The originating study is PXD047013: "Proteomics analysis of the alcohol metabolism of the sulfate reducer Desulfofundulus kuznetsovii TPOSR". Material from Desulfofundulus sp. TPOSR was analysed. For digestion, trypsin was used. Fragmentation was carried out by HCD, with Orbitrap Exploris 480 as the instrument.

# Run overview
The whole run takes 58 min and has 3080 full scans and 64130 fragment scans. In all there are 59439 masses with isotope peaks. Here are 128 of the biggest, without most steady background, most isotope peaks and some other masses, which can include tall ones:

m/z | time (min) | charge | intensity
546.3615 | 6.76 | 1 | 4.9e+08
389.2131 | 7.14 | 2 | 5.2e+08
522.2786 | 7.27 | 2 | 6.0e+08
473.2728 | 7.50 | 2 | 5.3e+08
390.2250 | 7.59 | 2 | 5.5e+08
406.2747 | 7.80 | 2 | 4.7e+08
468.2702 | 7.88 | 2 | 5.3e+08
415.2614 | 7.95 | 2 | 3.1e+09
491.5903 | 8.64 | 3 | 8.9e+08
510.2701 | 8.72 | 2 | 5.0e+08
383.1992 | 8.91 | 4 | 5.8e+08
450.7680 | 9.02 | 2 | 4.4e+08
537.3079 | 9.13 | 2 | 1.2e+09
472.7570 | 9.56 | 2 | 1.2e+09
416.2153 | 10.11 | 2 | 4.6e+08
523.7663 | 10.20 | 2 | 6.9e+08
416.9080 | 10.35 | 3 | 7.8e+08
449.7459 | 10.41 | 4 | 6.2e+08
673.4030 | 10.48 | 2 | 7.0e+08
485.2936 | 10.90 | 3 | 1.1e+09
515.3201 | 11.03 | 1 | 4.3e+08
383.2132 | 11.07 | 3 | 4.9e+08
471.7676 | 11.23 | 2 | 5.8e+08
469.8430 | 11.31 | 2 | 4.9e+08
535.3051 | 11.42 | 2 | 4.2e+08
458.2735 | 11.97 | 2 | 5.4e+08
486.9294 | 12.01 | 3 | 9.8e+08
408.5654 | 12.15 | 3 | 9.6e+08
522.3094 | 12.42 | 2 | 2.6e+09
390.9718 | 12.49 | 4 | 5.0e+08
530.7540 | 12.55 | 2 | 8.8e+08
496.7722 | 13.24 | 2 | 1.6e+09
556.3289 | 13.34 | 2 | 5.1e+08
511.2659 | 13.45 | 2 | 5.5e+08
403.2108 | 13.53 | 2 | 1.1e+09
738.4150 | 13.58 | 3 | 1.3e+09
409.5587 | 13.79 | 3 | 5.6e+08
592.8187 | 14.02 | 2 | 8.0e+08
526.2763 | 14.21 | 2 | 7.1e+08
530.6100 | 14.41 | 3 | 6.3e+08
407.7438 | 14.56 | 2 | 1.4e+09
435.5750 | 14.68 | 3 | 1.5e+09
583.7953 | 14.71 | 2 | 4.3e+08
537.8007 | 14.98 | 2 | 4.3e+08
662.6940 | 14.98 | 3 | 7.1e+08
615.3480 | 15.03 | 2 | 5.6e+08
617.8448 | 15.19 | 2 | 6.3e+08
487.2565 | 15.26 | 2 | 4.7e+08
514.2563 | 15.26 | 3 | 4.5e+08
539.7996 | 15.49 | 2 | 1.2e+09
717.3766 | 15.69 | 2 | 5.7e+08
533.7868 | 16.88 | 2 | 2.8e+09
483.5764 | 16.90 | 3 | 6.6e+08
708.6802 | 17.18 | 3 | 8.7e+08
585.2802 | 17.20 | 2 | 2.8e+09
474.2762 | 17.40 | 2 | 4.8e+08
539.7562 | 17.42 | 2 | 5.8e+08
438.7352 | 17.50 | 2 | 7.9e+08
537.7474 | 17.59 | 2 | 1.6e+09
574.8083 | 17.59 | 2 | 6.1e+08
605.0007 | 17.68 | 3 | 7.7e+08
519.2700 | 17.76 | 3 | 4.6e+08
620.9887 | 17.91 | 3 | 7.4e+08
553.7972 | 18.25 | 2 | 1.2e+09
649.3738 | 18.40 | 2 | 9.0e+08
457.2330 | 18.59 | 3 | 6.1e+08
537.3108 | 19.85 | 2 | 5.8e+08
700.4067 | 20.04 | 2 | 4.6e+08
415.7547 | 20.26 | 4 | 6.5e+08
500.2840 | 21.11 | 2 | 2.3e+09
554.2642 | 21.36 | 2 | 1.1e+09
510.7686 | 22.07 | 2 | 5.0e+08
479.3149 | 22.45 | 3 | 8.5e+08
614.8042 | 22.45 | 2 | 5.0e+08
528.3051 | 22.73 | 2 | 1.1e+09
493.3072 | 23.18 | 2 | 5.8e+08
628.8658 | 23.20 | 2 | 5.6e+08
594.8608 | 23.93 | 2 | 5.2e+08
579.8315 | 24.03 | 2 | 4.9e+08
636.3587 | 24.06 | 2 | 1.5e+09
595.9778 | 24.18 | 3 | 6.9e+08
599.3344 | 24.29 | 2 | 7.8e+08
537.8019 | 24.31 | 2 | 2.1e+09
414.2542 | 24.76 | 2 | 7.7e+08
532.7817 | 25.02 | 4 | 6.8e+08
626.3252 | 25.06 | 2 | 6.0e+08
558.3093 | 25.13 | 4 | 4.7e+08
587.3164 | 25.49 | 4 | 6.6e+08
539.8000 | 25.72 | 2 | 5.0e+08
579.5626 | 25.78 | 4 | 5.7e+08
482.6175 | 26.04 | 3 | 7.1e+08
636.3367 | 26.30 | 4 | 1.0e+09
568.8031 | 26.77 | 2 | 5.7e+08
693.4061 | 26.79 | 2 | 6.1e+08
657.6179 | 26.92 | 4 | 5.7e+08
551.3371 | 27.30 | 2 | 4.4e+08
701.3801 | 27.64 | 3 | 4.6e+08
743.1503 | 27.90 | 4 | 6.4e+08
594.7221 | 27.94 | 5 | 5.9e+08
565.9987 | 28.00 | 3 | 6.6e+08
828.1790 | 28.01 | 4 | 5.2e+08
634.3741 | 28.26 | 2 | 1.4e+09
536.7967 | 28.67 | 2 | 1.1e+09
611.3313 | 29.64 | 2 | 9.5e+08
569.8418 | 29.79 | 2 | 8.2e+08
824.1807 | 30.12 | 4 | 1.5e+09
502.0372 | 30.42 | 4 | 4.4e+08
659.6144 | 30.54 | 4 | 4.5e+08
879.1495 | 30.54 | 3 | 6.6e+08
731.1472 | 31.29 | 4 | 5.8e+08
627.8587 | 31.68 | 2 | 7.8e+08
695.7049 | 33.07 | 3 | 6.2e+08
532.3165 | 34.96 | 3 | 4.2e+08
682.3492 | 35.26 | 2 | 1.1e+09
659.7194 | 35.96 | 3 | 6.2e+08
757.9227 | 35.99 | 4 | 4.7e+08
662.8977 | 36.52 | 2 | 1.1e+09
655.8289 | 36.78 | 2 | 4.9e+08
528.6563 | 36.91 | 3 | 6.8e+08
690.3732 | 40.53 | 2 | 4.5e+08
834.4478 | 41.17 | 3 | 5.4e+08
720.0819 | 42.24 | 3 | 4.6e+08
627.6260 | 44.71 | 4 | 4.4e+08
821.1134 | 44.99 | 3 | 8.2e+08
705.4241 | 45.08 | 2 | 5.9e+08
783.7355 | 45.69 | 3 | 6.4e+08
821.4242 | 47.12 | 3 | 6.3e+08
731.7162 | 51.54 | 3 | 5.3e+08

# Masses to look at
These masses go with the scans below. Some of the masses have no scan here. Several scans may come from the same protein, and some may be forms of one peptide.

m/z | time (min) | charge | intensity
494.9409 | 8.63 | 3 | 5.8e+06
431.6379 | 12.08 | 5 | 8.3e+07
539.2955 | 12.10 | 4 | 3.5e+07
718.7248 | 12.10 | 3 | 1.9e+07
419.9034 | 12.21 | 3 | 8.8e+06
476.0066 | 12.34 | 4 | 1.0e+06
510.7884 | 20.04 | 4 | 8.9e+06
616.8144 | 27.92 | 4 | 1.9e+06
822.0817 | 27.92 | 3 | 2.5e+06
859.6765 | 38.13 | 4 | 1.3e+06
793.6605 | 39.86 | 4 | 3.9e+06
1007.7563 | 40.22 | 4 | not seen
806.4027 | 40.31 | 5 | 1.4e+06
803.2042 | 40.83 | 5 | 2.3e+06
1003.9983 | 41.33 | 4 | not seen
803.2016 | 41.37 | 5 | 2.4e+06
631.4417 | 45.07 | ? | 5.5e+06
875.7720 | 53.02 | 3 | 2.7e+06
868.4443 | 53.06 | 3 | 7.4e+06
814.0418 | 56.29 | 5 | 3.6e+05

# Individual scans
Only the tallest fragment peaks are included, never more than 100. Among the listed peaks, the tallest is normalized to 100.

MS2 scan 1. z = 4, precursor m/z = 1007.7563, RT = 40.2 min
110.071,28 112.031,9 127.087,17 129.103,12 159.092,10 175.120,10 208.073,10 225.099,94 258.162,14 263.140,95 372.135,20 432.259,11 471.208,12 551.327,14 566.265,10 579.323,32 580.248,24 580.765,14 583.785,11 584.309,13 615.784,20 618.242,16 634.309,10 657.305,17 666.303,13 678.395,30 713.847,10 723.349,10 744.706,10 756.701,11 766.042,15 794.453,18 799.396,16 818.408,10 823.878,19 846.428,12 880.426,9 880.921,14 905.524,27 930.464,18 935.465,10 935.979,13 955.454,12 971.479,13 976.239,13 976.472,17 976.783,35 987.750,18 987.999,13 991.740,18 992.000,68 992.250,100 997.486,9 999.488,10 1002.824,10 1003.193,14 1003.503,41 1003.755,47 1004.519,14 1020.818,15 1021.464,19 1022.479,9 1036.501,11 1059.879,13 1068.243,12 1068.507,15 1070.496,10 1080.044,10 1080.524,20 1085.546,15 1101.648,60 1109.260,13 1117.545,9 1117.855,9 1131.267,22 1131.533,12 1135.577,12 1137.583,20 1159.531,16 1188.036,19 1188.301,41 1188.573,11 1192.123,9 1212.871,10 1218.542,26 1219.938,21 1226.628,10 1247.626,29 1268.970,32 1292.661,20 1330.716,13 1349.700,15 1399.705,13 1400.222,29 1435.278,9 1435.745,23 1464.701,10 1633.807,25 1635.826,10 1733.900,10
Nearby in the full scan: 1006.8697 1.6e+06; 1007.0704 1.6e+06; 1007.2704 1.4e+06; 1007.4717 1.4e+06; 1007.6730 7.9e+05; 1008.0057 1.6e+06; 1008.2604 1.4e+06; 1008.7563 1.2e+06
Peptide: SHM(+15.99)VM(+15.99)PHGIHATISDLVTQAHVGMDNDPVNLVFSAVR
P(correct): 90%
Other possibilities: nothing close
Matched peaks:
mz,ion
110.071,H immonium
175.120,y1
225.099,b2
372.135,b3
432.259,y4
471.208,b4
551.327,y10^2+
579.323,y5
615.784,b11^2+
618.242,b5
657.305,b12-H2O^2+
666.303,b12^2+
678.395,y6
713.847,b13-H2O^2+
766.042,b21^3+
823.878,b15^2+
880.426,b16^2+
880.921,b16^2+ 13C
905.524,y8
935.465,y17^2+
971.479,b18-H2O^2+
1003.503,prec-NH3^4+
1003.755,prec-NH3^4+ 13C
1085.546,y20^2+
1101.648,y10
1117.545,b31^3+
1137.583,y32^3+
1159.531,b10
1292.661,y24^2+
1330.716,y12
1399.705,y26^2+
1633.807,y15

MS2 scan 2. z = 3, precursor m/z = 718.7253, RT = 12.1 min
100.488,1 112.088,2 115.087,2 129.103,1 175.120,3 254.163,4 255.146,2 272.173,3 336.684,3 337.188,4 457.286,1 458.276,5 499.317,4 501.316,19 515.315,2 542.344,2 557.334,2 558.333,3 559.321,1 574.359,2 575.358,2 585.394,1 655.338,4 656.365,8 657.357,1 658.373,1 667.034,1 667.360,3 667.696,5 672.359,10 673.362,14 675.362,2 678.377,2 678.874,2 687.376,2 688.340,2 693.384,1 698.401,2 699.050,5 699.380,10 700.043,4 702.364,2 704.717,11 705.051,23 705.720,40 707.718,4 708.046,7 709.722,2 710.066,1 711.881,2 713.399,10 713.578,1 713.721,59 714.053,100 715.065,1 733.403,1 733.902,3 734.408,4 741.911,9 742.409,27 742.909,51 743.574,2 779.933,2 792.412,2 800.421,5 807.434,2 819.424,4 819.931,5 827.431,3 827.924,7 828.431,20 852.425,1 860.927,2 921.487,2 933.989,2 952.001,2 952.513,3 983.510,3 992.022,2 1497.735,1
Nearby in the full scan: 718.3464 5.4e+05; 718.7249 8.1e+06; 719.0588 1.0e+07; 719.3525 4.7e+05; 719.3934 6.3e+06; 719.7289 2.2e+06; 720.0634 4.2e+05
Peptide: PRFRDPQLTSRPSDKTPR
P(correct): 90%
Other possibilities: nothing close
Matched peaks:
mz,ion
112.088,R-NH3 immonium
175.120,y1
254.163,b2
255.146,y2-NH3
272.173,y2
336.684,b5^2+
501.316,y4
557.334,b4
655.338,b5-NH3
672.359,b5
693.384,y12^2+
733.403,y13-NH3^2+
741.911,y13^2+
800.421,y7
827.431,b14^2+

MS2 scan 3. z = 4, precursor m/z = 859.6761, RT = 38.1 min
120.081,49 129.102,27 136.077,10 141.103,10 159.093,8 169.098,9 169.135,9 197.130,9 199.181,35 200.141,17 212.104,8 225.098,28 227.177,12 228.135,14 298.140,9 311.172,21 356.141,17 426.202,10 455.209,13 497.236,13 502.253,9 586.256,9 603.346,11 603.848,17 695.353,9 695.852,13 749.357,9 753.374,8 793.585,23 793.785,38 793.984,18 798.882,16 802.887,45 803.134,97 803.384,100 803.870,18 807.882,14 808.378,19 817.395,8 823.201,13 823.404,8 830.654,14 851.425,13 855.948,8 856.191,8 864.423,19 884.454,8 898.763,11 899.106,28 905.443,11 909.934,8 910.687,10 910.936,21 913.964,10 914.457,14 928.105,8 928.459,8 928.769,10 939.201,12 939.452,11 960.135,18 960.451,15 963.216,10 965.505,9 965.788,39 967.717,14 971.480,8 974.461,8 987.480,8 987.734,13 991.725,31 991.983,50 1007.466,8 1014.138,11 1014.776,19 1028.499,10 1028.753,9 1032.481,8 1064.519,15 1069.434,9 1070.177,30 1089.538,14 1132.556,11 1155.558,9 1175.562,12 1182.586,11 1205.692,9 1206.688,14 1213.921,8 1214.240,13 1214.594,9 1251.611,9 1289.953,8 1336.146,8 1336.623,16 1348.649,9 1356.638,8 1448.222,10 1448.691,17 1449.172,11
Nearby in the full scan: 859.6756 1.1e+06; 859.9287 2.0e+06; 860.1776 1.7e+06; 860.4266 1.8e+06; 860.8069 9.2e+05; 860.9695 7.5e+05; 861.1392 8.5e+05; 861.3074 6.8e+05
Peptide: SHMVMPHGIHATISDLVTQAHVGMDNDPVNLV
P(correct): 90%
Other possibilities: nothing close
Matched peaks:
mz,ion
225.098,b2
356.141,b3
455.209,b4
586.256,b5
753.374,y7-NH3
798.882,b15-H2O^2+
807.882,b15^2+
808.378,b15^2+ 13C
864.423,b16^2+
913.964,b17^2+
960.451,y18-NH3^2+
965.788,b27^3+
1028.499,b19^2+
1132.556,b21^2+
1155.558,y11-NH3
1214.594,y23-H2O^2+

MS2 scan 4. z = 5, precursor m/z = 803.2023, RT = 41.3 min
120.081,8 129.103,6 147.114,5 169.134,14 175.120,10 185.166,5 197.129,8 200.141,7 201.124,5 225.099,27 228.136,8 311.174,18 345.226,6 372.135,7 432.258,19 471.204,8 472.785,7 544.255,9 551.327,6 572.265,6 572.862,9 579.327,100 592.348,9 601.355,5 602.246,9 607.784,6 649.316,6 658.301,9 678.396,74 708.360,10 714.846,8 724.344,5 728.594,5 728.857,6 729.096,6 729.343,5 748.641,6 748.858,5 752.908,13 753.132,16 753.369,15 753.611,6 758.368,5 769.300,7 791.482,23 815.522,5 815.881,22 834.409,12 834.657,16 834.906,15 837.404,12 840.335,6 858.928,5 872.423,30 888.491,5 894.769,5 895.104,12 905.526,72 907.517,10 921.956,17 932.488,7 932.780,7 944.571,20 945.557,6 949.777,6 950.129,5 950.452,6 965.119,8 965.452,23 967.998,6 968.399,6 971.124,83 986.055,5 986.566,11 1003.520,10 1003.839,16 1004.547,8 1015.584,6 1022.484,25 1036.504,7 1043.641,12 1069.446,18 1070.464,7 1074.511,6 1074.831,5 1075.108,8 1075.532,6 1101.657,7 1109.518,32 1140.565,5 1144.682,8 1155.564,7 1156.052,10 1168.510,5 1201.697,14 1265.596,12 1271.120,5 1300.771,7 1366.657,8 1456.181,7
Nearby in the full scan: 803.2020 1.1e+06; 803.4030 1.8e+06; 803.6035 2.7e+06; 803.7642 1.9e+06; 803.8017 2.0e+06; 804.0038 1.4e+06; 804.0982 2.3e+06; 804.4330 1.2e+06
Compared with scan 1, the neutral mass is about 16.02 Da lighter. Shared peaks include that scan's b4, y1, y4, y5, y6, y8, y10 and y10^2+. Moved by the same mass, divided by the ion's charge: that scan's b11^2+ to 607.784, b15^2+ to 815.881, b16^2+ to 872.423.
Peptide: SHM(+15.99)VMPHGIHATISDLVTQAHVGMDNDPVNLVFSAVR
P(correct): 98%
Other possibilities: nothing close
Matched peaks:
mz,ion
120.081,F immonium
169.134,PV-CO internal
175.120,y1
197.129,PV internal
200.141,NL-CO internal
201.124,IS internal
225.099,b2
228.136,NL internal
311.174,PVN internal
345.226,y3
372.135,b3
432.258,y4
471.204,b4
544.255,b15^3+
551.327,y10^2+
572.265,b10^2+
579.327,y5
602.246,b5
607.784,b11^2+
678.396,y6
714.846,b13^2+
758.368,b14^2+
791.482,y7
815.881,b15^2+
872.423,b16^2+
888.491,y8-NH3
894.769,b25^3+
895.104,b25^3+ 13C
905.526,y8
921.956,b17^2+
932.780,b26^3+
971.124,b27^3+
1036.504,b19^2+
1074.511,b30^3+
1101.657,y10
1140.565,b21^2+
1456.181,b27^2+

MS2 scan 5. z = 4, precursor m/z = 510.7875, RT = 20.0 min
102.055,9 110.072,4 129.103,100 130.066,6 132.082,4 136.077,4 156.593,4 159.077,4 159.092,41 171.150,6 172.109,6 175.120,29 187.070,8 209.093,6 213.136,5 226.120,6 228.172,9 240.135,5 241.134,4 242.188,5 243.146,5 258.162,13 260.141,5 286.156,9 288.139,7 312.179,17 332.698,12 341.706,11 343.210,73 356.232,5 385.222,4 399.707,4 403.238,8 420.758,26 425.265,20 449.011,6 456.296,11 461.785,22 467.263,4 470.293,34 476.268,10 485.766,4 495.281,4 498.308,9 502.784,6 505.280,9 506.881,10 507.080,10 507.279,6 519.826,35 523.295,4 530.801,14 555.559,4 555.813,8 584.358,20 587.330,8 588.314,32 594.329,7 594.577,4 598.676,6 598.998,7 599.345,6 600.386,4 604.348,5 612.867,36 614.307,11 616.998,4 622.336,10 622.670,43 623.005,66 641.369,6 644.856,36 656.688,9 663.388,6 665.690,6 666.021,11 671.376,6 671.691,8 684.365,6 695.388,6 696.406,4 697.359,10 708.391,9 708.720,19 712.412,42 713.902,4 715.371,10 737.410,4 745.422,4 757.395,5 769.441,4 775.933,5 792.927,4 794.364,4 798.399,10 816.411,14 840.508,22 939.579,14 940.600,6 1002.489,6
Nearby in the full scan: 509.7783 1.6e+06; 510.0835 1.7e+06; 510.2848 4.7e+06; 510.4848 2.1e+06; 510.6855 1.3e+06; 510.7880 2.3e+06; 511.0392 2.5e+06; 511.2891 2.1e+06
Peptide: unidentified

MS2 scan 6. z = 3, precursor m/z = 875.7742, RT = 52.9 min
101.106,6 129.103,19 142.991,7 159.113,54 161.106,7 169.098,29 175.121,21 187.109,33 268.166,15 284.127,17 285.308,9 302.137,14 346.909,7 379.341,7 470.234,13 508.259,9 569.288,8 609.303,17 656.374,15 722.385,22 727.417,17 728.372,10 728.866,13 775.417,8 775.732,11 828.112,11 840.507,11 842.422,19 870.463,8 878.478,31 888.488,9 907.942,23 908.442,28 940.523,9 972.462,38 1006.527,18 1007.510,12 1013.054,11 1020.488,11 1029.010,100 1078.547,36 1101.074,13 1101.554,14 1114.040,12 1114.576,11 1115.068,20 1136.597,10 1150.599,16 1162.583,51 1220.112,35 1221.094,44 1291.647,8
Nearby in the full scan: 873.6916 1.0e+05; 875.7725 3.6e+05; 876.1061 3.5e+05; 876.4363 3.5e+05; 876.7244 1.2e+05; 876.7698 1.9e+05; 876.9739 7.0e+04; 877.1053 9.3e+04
Peptide: SVDPAVLEMIDVAQEQGVITAFDR and a sodium ion in place of a proton (+21.982 Da), position not fixed by the fragments
P(correct): 90%
Other possibilities: nothing close
Matched peaks:
mz,ion
159.113,a2
169.098,b2-H2O
175.121,y1
187.109,b2
268.166,PAV internal
284.127,b3-H2O
302.137,b3
470.234,b5
508.259,y4
569.288,b6
609.303,y5
722.385,y6
728.372,y13^2+
842.422,y15^2+
878.478,y8
907.942,y16^2+
908.442,y16^2+ 13C
972.462,y17^2+
1006.527,y9
1020.488,y18-NH3^2+
1029.010,y18^2+
1078.547,y19^2+
1114.040,y20^2+
1162.583,y21^2+
1220.112,y22^2+

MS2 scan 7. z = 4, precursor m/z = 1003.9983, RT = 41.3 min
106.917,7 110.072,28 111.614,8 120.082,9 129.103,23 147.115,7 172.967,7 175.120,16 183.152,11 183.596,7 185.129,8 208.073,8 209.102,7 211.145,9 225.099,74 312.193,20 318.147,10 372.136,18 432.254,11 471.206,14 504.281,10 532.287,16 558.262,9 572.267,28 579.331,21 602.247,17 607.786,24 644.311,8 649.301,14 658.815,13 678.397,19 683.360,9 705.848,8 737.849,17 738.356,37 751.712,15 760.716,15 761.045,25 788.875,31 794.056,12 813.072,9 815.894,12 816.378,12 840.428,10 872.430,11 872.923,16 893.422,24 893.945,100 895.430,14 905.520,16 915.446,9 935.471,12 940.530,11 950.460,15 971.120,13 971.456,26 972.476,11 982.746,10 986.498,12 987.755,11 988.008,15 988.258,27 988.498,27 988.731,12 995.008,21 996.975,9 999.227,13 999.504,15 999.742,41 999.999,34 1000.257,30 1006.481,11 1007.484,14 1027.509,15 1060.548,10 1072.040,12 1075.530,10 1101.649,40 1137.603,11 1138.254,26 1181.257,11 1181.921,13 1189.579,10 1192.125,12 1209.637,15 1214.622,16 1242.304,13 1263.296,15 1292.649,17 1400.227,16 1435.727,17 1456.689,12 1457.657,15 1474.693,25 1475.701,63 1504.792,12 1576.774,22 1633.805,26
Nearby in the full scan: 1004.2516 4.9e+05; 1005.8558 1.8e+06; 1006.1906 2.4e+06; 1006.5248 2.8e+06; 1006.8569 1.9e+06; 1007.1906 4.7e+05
Peptide: SHM(+15.99)VMPHGIHATISDLVTQAHVGMDNDPVNLVFSAVR at M+1
P(correct): 65%
Other possibilities: SHM(+15.99)VMPHGIHATISDLVTQ(+0.98)AHVGMDNDPVNLVFSAVR (confidence 20%)
The extra dalton could be deamidation or an isotope peak.
Matched peaks, assuming the first:
mz,ion
110.072,H immonium
120.082,F immonium
175.120,y1
225.099,b2
372.136,b3
432.254,y4
471.206,b4
572.267,b10^2+
579.331,y5
602.247,b5
607.786,b11^2+
649.301,b12-H2O^2+
678.397,y6
705.848,b13-H2O^2+
760.716,b21^3+
761.045,b21^3+ 13C
815.894,b15^2+
872.430,b16^2+
905.520,y8
935.471,y17^2+
971.120,b27^3+
971.456,b27^3+ 13C
972.476,b18^2+
987.755,prec-CH4SO^4+
988.008,prec-CH4SO^4+ 13C
988.258,prec-CH4SO^4+ 13C2
999.504,prec-NH3^4+
1006.481,b9
1007.484,b9 13C
1027.509,b19-H2O^2+
1072.040,b20^2+
1101.649,y10
1137.603,y32^3+
1181.257,y33^3+
1263.296,y35^3+
1292.649,y24^2+
1576.774,y14
1633.805,y15

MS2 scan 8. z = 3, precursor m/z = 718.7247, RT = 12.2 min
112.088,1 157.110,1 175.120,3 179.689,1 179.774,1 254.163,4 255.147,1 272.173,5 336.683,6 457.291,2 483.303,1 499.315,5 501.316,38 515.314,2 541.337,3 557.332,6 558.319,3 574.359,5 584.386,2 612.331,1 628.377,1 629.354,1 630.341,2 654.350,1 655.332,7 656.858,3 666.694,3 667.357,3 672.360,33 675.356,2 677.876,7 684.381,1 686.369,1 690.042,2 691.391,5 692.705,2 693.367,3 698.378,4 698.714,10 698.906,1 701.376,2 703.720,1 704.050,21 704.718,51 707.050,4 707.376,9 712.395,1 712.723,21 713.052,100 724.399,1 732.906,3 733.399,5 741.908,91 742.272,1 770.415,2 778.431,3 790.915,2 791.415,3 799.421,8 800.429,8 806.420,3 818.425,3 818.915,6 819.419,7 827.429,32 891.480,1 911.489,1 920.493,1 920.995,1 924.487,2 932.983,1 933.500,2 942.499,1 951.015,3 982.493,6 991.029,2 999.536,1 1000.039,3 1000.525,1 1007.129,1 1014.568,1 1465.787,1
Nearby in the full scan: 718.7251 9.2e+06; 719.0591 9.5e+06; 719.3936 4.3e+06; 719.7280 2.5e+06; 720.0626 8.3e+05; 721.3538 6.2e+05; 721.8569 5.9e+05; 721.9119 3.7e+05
Same precursor as scan 2 and at about the same time. Shared peaks include that scan's b5, b5^2+, b14^2+, y1, y2, y4, y7 and y13^2+.
Peptide: PRFRDPQLTSRPSDKTPR
P(correct): 99%
Other possibilities: nothing close
Matched peaks:
mz,ion
112.088,R-NH3 immonium
157.110,y1-H2O
175.120,y1
254.163,b2
255.147,y2-NH3
272.173,y2
336.683,b5^2+
483.303,y4-H2O
501.316,y4
557.332,b4
629.354,y11^2+
654.350,b5-H2O
655.332,b5-NH3
672.360,b5
677.876,b11^2+
684.381,y12-H2O^2+
686.369,y17^3+
712.723,prec-H2O^3+
713.052,prec-NH3^3+
732.906,y13-H2O^2+
733.399,y13-NH3^2+
741.908,y13^2+
790.915,y14-NH3^2+
791.415,y14-NH3^2+ 13C
799.421,y14^2+
800.429,y7
818.425,b14-H2O^2+
818.915,b14-NH3^2+
819.419,b14-NH3^2+ 13C
827.429,b14^2+
891.480,b15^2+
942.499,y16-NH3^2+
951.015,y16^2+
1465.787,y13-NH3

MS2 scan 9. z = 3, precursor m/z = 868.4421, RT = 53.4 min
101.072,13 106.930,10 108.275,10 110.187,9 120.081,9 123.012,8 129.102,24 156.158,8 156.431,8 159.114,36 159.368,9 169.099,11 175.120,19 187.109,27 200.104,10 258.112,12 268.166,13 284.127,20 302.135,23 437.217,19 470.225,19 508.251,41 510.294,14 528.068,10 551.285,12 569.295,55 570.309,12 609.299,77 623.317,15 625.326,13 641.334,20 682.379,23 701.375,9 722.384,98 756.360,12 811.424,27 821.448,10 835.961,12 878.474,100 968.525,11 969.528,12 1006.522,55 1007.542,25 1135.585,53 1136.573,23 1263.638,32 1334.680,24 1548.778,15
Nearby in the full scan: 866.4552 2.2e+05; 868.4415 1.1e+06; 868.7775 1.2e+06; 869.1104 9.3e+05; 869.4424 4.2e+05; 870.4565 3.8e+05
Relative to scan 6, this peptide measures about 22.00 Da lighter. Shared peaks include that scan's b5, b6, y1, y4, y5, y6, y8 and y9.
Peptide: SVDPAVLEMIDVAQEQGVITAFDR
P(correct): 99%
Other possibilities: nothing close
Matched peaks:
mz,ion
101.072,Q immonium
120.081,F immonium
159.114,a2
169.099,b2-H2O
175.120,y1
187.109,b2
200.104,AQ internal
268.166,PAV internal
284.127,b3-H2O
302.135,b3
437.217,y3
470.225,b5
508.251,y4
510.294,PAVLE internal
551.285,b6-H2O
569.295,b6
609.299,y5
623.317,y11-H2O^2+
641.334,PAVLEM internal
682.379,b7
722.384,y6
811.424,b8
821.448,y7
878.474,y8
1006.522,y9
1135.585,y10
1263.638,y11
1334.680,y12
1548.778,y14

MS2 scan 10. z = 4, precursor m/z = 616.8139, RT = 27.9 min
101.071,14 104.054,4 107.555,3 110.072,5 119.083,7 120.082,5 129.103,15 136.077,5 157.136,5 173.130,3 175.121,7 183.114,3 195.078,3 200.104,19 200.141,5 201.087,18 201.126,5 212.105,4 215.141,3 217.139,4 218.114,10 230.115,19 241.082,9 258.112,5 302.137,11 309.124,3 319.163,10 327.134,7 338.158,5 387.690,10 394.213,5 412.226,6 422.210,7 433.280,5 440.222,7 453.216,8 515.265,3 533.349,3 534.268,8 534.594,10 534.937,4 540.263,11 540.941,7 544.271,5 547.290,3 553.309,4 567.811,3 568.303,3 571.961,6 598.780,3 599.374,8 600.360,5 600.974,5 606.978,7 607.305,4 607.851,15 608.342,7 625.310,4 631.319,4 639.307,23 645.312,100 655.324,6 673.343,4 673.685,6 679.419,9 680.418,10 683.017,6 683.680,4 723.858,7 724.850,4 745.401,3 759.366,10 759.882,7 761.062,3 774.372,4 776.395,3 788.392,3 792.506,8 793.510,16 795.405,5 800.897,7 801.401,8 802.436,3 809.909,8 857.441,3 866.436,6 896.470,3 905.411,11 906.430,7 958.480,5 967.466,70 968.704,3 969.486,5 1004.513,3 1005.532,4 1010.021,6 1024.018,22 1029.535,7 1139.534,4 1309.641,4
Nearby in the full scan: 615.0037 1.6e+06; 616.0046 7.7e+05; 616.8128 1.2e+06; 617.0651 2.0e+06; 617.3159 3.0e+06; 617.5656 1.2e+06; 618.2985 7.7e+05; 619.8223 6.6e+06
Peptide: YRSHMVMPHGIHATISDLVTQA
P(correct): 99%
Other possibilities: nothing close
Matched peaks:
mz,ion
101.071,Q immonium
104.054,M immonium
110.072,H immonium
136.077,Y immonium
173.130,IS-CO internal
183.114,IS-H2O internal
200.104,y2-H2O
201.087,y2-NH3
201.126,IS internal
212.105,TQ-H2O internal
215.141,TI internal
218.114,y2
230.115,TQ internal
302.137,y3-NH3
319.163,y3
338.158,b5^2+
387.690,b6^2+
453.216,b7^2+
515.265,y19^4+
540.263,b14^3+
544.271,b4
598.780,b10^2+
606.978,b16^3+
645.312,b17^3+
655.324,b11^2+
683.017,b18^3+
723.858,b12^2+
759.366,b13^2+
774.372,b6
800.897,b14-H2O^2+
801.401,b14-H2O^2+ 13C
809.909,b14^2+
857.441,b15-H2O^2+
866.436,b15^2+
905.411,b7
958.480,b17-H2O^2+
967.466,b17^2+
1024.018,b18^2+
1029.535,y19^2+
1139.534,b9
1309.641,b11

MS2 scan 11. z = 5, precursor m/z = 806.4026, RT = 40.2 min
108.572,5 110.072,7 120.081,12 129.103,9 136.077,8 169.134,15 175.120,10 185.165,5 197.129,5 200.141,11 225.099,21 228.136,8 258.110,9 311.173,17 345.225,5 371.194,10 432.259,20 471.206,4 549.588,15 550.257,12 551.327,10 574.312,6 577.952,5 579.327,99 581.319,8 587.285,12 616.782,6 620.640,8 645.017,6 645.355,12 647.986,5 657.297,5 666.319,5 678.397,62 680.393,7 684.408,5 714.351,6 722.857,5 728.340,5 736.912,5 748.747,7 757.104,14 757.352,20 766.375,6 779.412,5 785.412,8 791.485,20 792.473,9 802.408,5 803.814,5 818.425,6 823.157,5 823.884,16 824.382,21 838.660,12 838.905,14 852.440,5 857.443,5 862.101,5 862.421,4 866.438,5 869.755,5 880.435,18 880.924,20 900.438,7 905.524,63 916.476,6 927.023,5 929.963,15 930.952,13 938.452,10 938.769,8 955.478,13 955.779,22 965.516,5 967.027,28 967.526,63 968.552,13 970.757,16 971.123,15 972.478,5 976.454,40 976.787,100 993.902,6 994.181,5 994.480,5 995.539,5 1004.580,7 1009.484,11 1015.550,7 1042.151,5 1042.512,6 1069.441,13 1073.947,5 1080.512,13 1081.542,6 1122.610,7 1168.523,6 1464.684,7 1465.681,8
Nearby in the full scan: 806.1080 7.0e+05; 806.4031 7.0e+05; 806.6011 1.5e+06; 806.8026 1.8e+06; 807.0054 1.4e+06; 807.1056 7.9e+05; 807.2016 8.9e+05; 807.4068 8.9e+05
The same neutral mass as scan 1, in a different charge state and at about the same time. Recurring here: that scan's b15^2+, b16^2+, y1, y4, y5, y6, y8 and y10^2+.
Peptide: SHM(+15.99)VM(+15.99)PHGIHATISDLVTQAHVGMDNDPVNLVFSAVR
P(correct): 90%
Other possibilities: nothing close
Matched peaks:
mz,ion
110.072,H immonium
120.081,F immonium
175.120,y1
225.099,b2
311.173,PVN internal
345.225,y3
432.259,y4
471.206,b4
549.588,b15^3+
551.327,y10^2+
579.327,y5
587.285,b16^3+
657.297,b12-H2O^2+
666.319,b12^2+
678.397,y6
722.857,b13^2+
757.352,b14-H2O^2+
766.375,b14^2+
791.485,y7
823.884,b15^2+
824.382,b15^2+ 13C
862.101,y24^3+
880.435,b16^2+
905.524,y8
929.963,b17^2+
976.454,b27^3+
976.787,b27^3+ 13C
1004.580,y9

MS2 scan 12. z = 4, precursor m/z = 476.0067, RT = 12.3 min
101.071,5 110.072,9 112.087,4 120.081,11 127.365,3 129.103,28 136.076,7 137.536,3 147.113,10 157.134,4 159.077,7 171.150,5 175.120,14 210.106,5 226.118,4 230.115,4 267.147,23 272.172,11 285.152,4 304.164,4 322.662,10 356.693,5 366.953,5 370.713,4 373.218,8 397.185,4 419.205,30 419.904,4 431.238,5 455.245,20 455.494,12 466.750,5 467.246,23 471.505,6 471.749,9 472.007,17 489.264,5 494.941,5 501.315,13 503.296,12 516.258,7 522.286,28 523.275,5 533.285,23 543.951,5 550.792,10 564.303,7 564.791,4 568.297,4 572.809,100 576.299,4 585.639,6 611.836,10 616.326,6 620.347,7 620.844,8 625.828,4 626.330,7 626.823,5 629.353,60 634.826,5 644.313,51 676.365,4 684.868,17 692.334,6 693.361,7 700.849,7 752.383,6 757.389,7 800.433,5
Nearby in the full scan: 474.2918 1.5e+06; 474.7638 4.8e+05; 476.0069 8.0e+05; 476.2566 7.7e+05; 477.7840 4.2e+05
Compared with scan 8, the neutral mass is about 253.15 Da lighter. Recurring here: scan 8's y1, y2, y4, y7 and y11^2+. Moved by the same mass, divided by the ion's charge: that scan's b5 to 419.205 (b3 here), b5^2+ to 210.106 (b3^2+ here), b14^2+ to 700.849 (b12^2+ here).
Peptide: FRDPQLTSRPSDKTPR
P(correct): 99%
Other possibilities: nothing close
Matched peaks:
mz,ion
101.071,Q immonium
112.087,R-NH3 immonium
120.081,F immonium
175.120,y1
210.106,b3^2+
226.118,PQ internal
272.172,y2
322.662,b5^2+
373.218,y3
419.205,b3
419.904,y11^3+
471.505,prec-H2O^4+
471.749,prec-NH3^4+
494.941,y13^3+
501.315,y4
516.258,b4
522.286,y9^2+
533.285,y14^3+
543.951,b14^3+
564.303,y10-NH3^2+
572.809,y10^2+
576.299,b15^3+
616.326,a5
620.347,y11-H2O^2+
620.844,y11-NH3^2+
629.353,y11^2+
634.826,b11-NH3^2+
644.313,b5
684.868,y12-NH3^2+
692.334,b12-NH3^2+
700.849,b12^2+
800.433,y7

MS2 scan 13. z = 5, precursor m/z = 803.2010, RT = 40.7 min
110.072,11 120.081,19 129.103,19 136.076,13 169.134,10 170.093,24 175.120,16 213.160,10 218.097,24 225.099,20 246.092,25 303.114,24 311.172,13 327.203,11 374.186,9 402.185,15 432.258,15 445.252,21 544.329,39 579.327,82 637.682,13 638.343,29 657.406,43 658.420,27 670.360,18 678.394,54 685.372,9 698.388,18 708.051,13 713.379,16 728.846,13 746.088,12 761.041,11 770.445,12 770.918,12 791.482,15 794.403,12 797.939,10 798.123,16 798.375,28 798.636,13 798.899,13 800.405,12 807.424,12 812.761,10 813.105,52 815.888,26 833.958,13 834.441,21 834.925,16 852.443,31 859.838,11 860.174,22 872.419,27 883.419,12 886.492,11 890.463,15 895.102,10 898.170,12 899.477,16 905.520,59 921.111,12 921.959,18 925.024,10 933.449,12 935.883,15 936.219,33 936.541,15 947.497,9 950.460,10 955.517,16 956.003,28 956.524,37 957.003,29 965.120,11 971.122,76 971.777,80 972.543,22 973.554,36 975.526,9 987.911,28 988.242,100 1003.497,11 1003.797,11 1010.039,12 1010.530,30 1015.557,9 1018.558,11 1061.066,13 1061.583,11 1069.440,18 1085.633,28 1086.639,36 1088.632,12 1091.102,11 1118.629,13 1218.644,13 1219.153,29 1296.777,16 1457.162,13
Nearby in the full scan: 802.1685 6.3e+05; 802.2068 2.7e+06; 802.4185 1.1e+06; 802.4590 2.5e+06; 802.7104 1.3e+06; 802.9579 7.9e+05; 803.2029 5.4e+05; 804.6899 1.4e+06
Peptide: SHM(+15.99)VMPHGIHATISDLVTQAHVGMDNDPVNLVFSAVR
P(correct): 45%
Other possibilities: SHMVM(+15.99)PHGIHATISDLVTQAHVGMDNDPVNLVFSAVR (confidence 40%)
The site of the modification is ambiguous.
Matched peaks, assuming the first:
mz,ion
110.072,H immonium
120.081,F immonium
175.120,y1
225.099,b2
311.172,PVN internal
327.203,VNL internal
432.258,y4
579.327,y5
678.394,y6
791.482,y7
815.888,b15^2+
872.419,b16^2+
905.520,y8
921.959,b17^2+
971.122,b27^3+

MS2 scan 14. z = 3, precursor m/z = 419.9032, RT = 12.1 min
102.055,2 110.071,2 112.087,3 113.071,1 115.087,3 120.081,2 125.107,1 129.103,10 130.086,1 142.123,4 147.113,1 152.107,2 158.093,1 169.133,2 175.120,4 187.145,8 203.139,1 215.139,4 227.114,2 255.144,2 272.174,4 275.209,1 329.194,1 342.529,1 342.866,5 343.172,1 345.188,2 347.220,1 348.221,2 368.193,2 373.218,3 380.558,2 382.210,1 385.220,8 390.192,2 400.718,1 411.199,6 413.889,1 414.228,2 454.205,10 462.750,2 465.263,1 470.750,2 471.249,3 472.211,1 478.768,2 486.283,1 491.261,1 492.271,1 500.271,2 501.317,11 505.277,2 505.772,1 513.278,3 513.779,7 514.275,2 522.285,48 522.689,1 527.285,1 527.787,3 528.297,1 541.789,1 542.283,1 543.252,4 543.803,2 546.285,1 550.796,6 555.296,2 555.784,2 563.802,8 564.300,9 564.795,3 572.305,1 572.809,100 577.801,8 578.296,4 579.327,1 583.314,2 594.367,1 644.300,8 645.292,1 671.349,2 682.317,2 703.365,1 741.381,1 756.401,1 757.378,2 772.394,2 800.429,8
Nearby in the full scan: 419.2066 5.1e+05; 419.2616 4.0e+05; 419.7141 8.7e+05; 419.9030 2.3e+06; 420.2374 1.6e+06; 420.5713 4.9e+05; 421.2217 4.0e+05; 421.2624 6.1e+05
Against scan 12, this peptide measures about 643.31 Da lighter. Shared peaks include scan 12's y1, y2, y3, y4, y7, y9^2+ and y10^2+.
Peptide: LTSRPSDKTPR
P(correct): 99%
Other possibilities: nothing close
Matched peaks:
mz,ion
112.087,R-NH3 immonium
158.093,y1-NH3
175.120,y1
187.145,a2
215.139,b2
255.144,y2-NH3
272.174,y2
345.188,TSR internal
373.218,y3
382.210,y10^3+
400.718,y7^2+
414.228,prec-NH3^3+
478.768,y8^2+
501.317,y4
513.278,y9-H2O^2+
522.285,y9^2+
563.802,y10-H2O^2+
564.300,y10-NH3^2+
572.809,y10^2+
757.378,b7
800.429,y7

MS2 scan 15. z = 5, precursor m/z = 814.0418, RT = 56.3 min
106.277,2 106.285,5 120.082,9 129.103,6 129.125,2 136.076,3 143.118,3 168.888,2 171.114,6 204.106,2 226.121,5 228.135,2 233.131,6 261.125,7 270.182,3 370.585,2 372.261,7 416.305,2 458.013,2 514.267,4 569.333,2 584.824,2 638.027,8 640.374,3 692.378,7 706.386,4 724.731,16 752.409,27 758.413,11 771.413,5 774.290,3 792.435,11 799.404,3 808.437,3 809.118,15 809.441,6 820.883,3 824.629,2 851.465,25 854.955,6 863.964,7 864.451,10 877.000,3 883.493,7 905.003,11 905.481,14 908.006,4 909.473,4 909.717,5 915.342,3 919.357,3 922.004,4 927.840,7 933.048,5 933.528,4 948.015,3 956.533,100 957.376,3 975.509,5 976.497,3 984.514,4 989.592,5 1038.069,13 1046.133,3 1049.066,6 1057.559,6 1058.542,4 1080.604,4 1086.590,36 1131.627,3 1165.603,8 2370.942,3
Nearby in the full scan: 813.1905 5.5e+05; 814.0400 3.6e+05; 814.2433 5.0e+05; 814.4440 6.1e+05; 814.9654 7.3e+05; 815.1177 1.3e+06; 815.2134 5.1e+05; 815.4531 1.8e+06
Peptide: VGLADLAGKWIATDLSDIIFGTPQPVVSEANMGVLDPKK
P(correct): 60%
Other possibilities: nothing close
Matched peaks:
mz,ion
120.082,F immonium
129.103,a2
270.182,b3
372.261,y3
569.333,b6
640.374,b7
706.386,b14^2+
792.435,y15^2+
854.955,b17-H2O^2+
863.964,b17^2+
905.003,y17^2+
975.509,y19-NH3^2+
984.514,y9-NH3
1057.559,y20^2+

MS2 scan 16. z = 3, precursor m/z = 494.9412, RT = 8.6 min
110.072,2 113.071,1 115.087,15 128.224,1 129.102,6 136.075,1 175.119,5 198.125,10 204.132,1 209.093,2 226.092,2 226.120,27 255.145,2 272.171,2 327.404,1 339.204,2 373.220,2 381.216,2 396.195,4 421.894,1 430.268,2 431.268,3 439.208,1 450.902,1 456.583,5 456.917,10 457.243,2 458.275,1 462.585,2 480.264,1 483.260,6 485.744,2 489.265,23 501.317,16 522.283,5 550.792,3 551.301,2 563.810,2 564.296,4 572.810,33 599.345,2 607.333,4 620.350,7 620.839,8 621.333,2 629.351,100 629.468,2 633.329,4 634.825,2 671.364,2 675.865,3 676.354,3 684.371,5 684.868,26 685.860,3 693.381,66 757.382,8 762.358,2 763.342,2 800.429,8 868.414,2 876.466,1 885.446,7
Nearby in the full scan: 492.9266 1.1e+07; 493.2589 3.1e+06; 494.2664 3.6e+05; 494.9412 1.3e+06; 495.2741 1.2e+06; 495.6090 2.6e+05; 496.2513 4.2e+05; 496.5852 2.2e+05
Against scan 14, the neutral mass is about 225.11 Da heavier. The peaks in common include scan 14's y1, y2, y3, y4, y7, y9^2+ and y10^2+.
Peptide: PQLTSRPSDKTPR
P(correct): 99%
Other possibilities: nothing close
Matched peaks:
mz,ion
175.119,y1
198.125,a2
209.093,b2-NH3
226.120,b2
255.145,y2-NH3
272.171,y2
339.204,b3
373.220,y3
458.275,LTSR internal
489.265,prec-NH3^3+
501.317,y4
522.283,y9^2+
563.810,y10-H2O^2+
564.296,y10-NH3^2+
572.810,y10^2+
620.350,y11-H2O^2+
620.839,y11-NH3^2+
629.351,y11^2+
684.371,y12-H2O^2+
684.868,y12-NH3^2+
693.381,y12^2+
800.429,y7

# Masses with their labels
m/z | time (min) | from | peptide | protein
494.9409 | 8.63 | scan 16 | PQLTSRPSDKTPR | Carbon monoxide dehydrogenase (A0A1M6DNC7)
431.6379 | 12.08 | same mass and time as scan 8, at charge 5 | PRFRDPQLTSRPSDKTPR | Carbon monoxide dehydrogenase (A0A1M6DNC7)
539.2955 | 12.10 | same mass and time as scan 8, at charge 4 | PRFRDPQLTSRPSDKTPR | Carbon monoxide dehydrogenase (A0A1M6DNC7)
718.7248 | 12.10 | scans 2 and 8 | PRFRDPQLTSRPSDKTPR | Carbon monoxide dehydrogenase (A0A1M6DNC7)
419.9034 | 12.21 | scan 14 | LTSRPSDKTPR | Carbon monoxide dehydrogenase (A0A1M6DNC7)
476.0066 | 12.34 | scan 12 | FRDPQLTSRPSDKTPR | Carbon monoxide dehydrogenase (A0A1M6DNC7)
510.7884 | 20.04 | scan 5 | unlabelled | -
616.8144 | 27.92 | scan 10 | YRSHMVMPHGIHATISDLVTQA | Carbon monoxide dehydrogenase (A0A1M6DNC7)
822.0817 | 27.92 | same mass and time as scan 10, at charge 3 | YRSHMVMPHGIHATISDLVTQA | Carbon monoxide dehydrogenase (A0A1M6DNC7)
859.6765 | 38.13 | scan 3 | SHMVMPHGIHATISDLVTQAHVGMDNDPVNLV | Carbon monoxide dehydrogenase (A0A1M6DNC7)
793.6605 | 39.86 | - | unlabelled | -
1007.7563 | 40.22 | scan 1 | SHM(+15.99)VM(+15.99)PHGIHATISDLVTQAHVGMDNDPVNLVFSAVR | Carbon monoxide dehydrogenase (A0A1M6DNC7)
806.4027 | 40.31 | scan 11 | SHM(+15.99)VM(+15.99)PHGIHATISDLVTQAHVGMDNDPVNLVFSAVR | Carbon monoxide dehydrogenase (A0A1M6DNC7)
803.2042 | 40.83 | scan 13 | SHM(+15.99)VMPHGIHATISDLVTQAHVGMDNDPVNLVFSAVR (site uncertain) | Carbon monoxide dehydrogenase (A0A1M6DNC7)
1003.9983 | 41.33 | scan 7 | SHM(+15.99)VMPHGIHATISDLVTQAHVGMDNDPVNLVFSAVR at M+1 (uncertain) | Carbon monoxide dehydrogenase (A0A1M6DNC7)
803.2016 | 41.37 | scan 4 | SHM(+15.99)VMPHGIHATISDLVTQAHVGMDNDPVNLVFSAVR | Carbon monoxide dehydrogenase (A0A1M6DNC7)
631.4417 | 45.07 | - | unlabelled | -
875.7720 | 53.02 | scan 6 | SVDPAVLEMIDVAQEQGVITAFDR and a sodium ion in place of a proton (+21.982 Da), position not fixed by the fragments | Carbon monoxide dehydrogenase (A0A1M6DNC7)
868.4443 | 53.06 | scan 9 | SVDPAVLEMIDVAQEQGVITAFDR | Carbon monoxide dehydrogenase (A0A1M6DNC7)
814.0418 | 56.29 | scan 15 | VGLADLAGKWIATDLSDIIFGTPQPVVSEANMGVLDPKK (uncertain) | Carbon monoxide dehydrogenase (A0A1M6DNC7), if the peptide is right

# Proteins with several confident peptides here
- Scans 1, 2, 3, 4, 6, 7, 8, 9, 10, 11, 12, 13, 14 and 16: 8 peptides of Carbon monoxide dehydrogenase (SAMN02745219_00981, A0A1M6DNC7, Desulfofundulus thermosubterraneus). These scans cover residues 2-19, 29-52 and 199-237 of its 673 residues. Scan 15 may belong here too.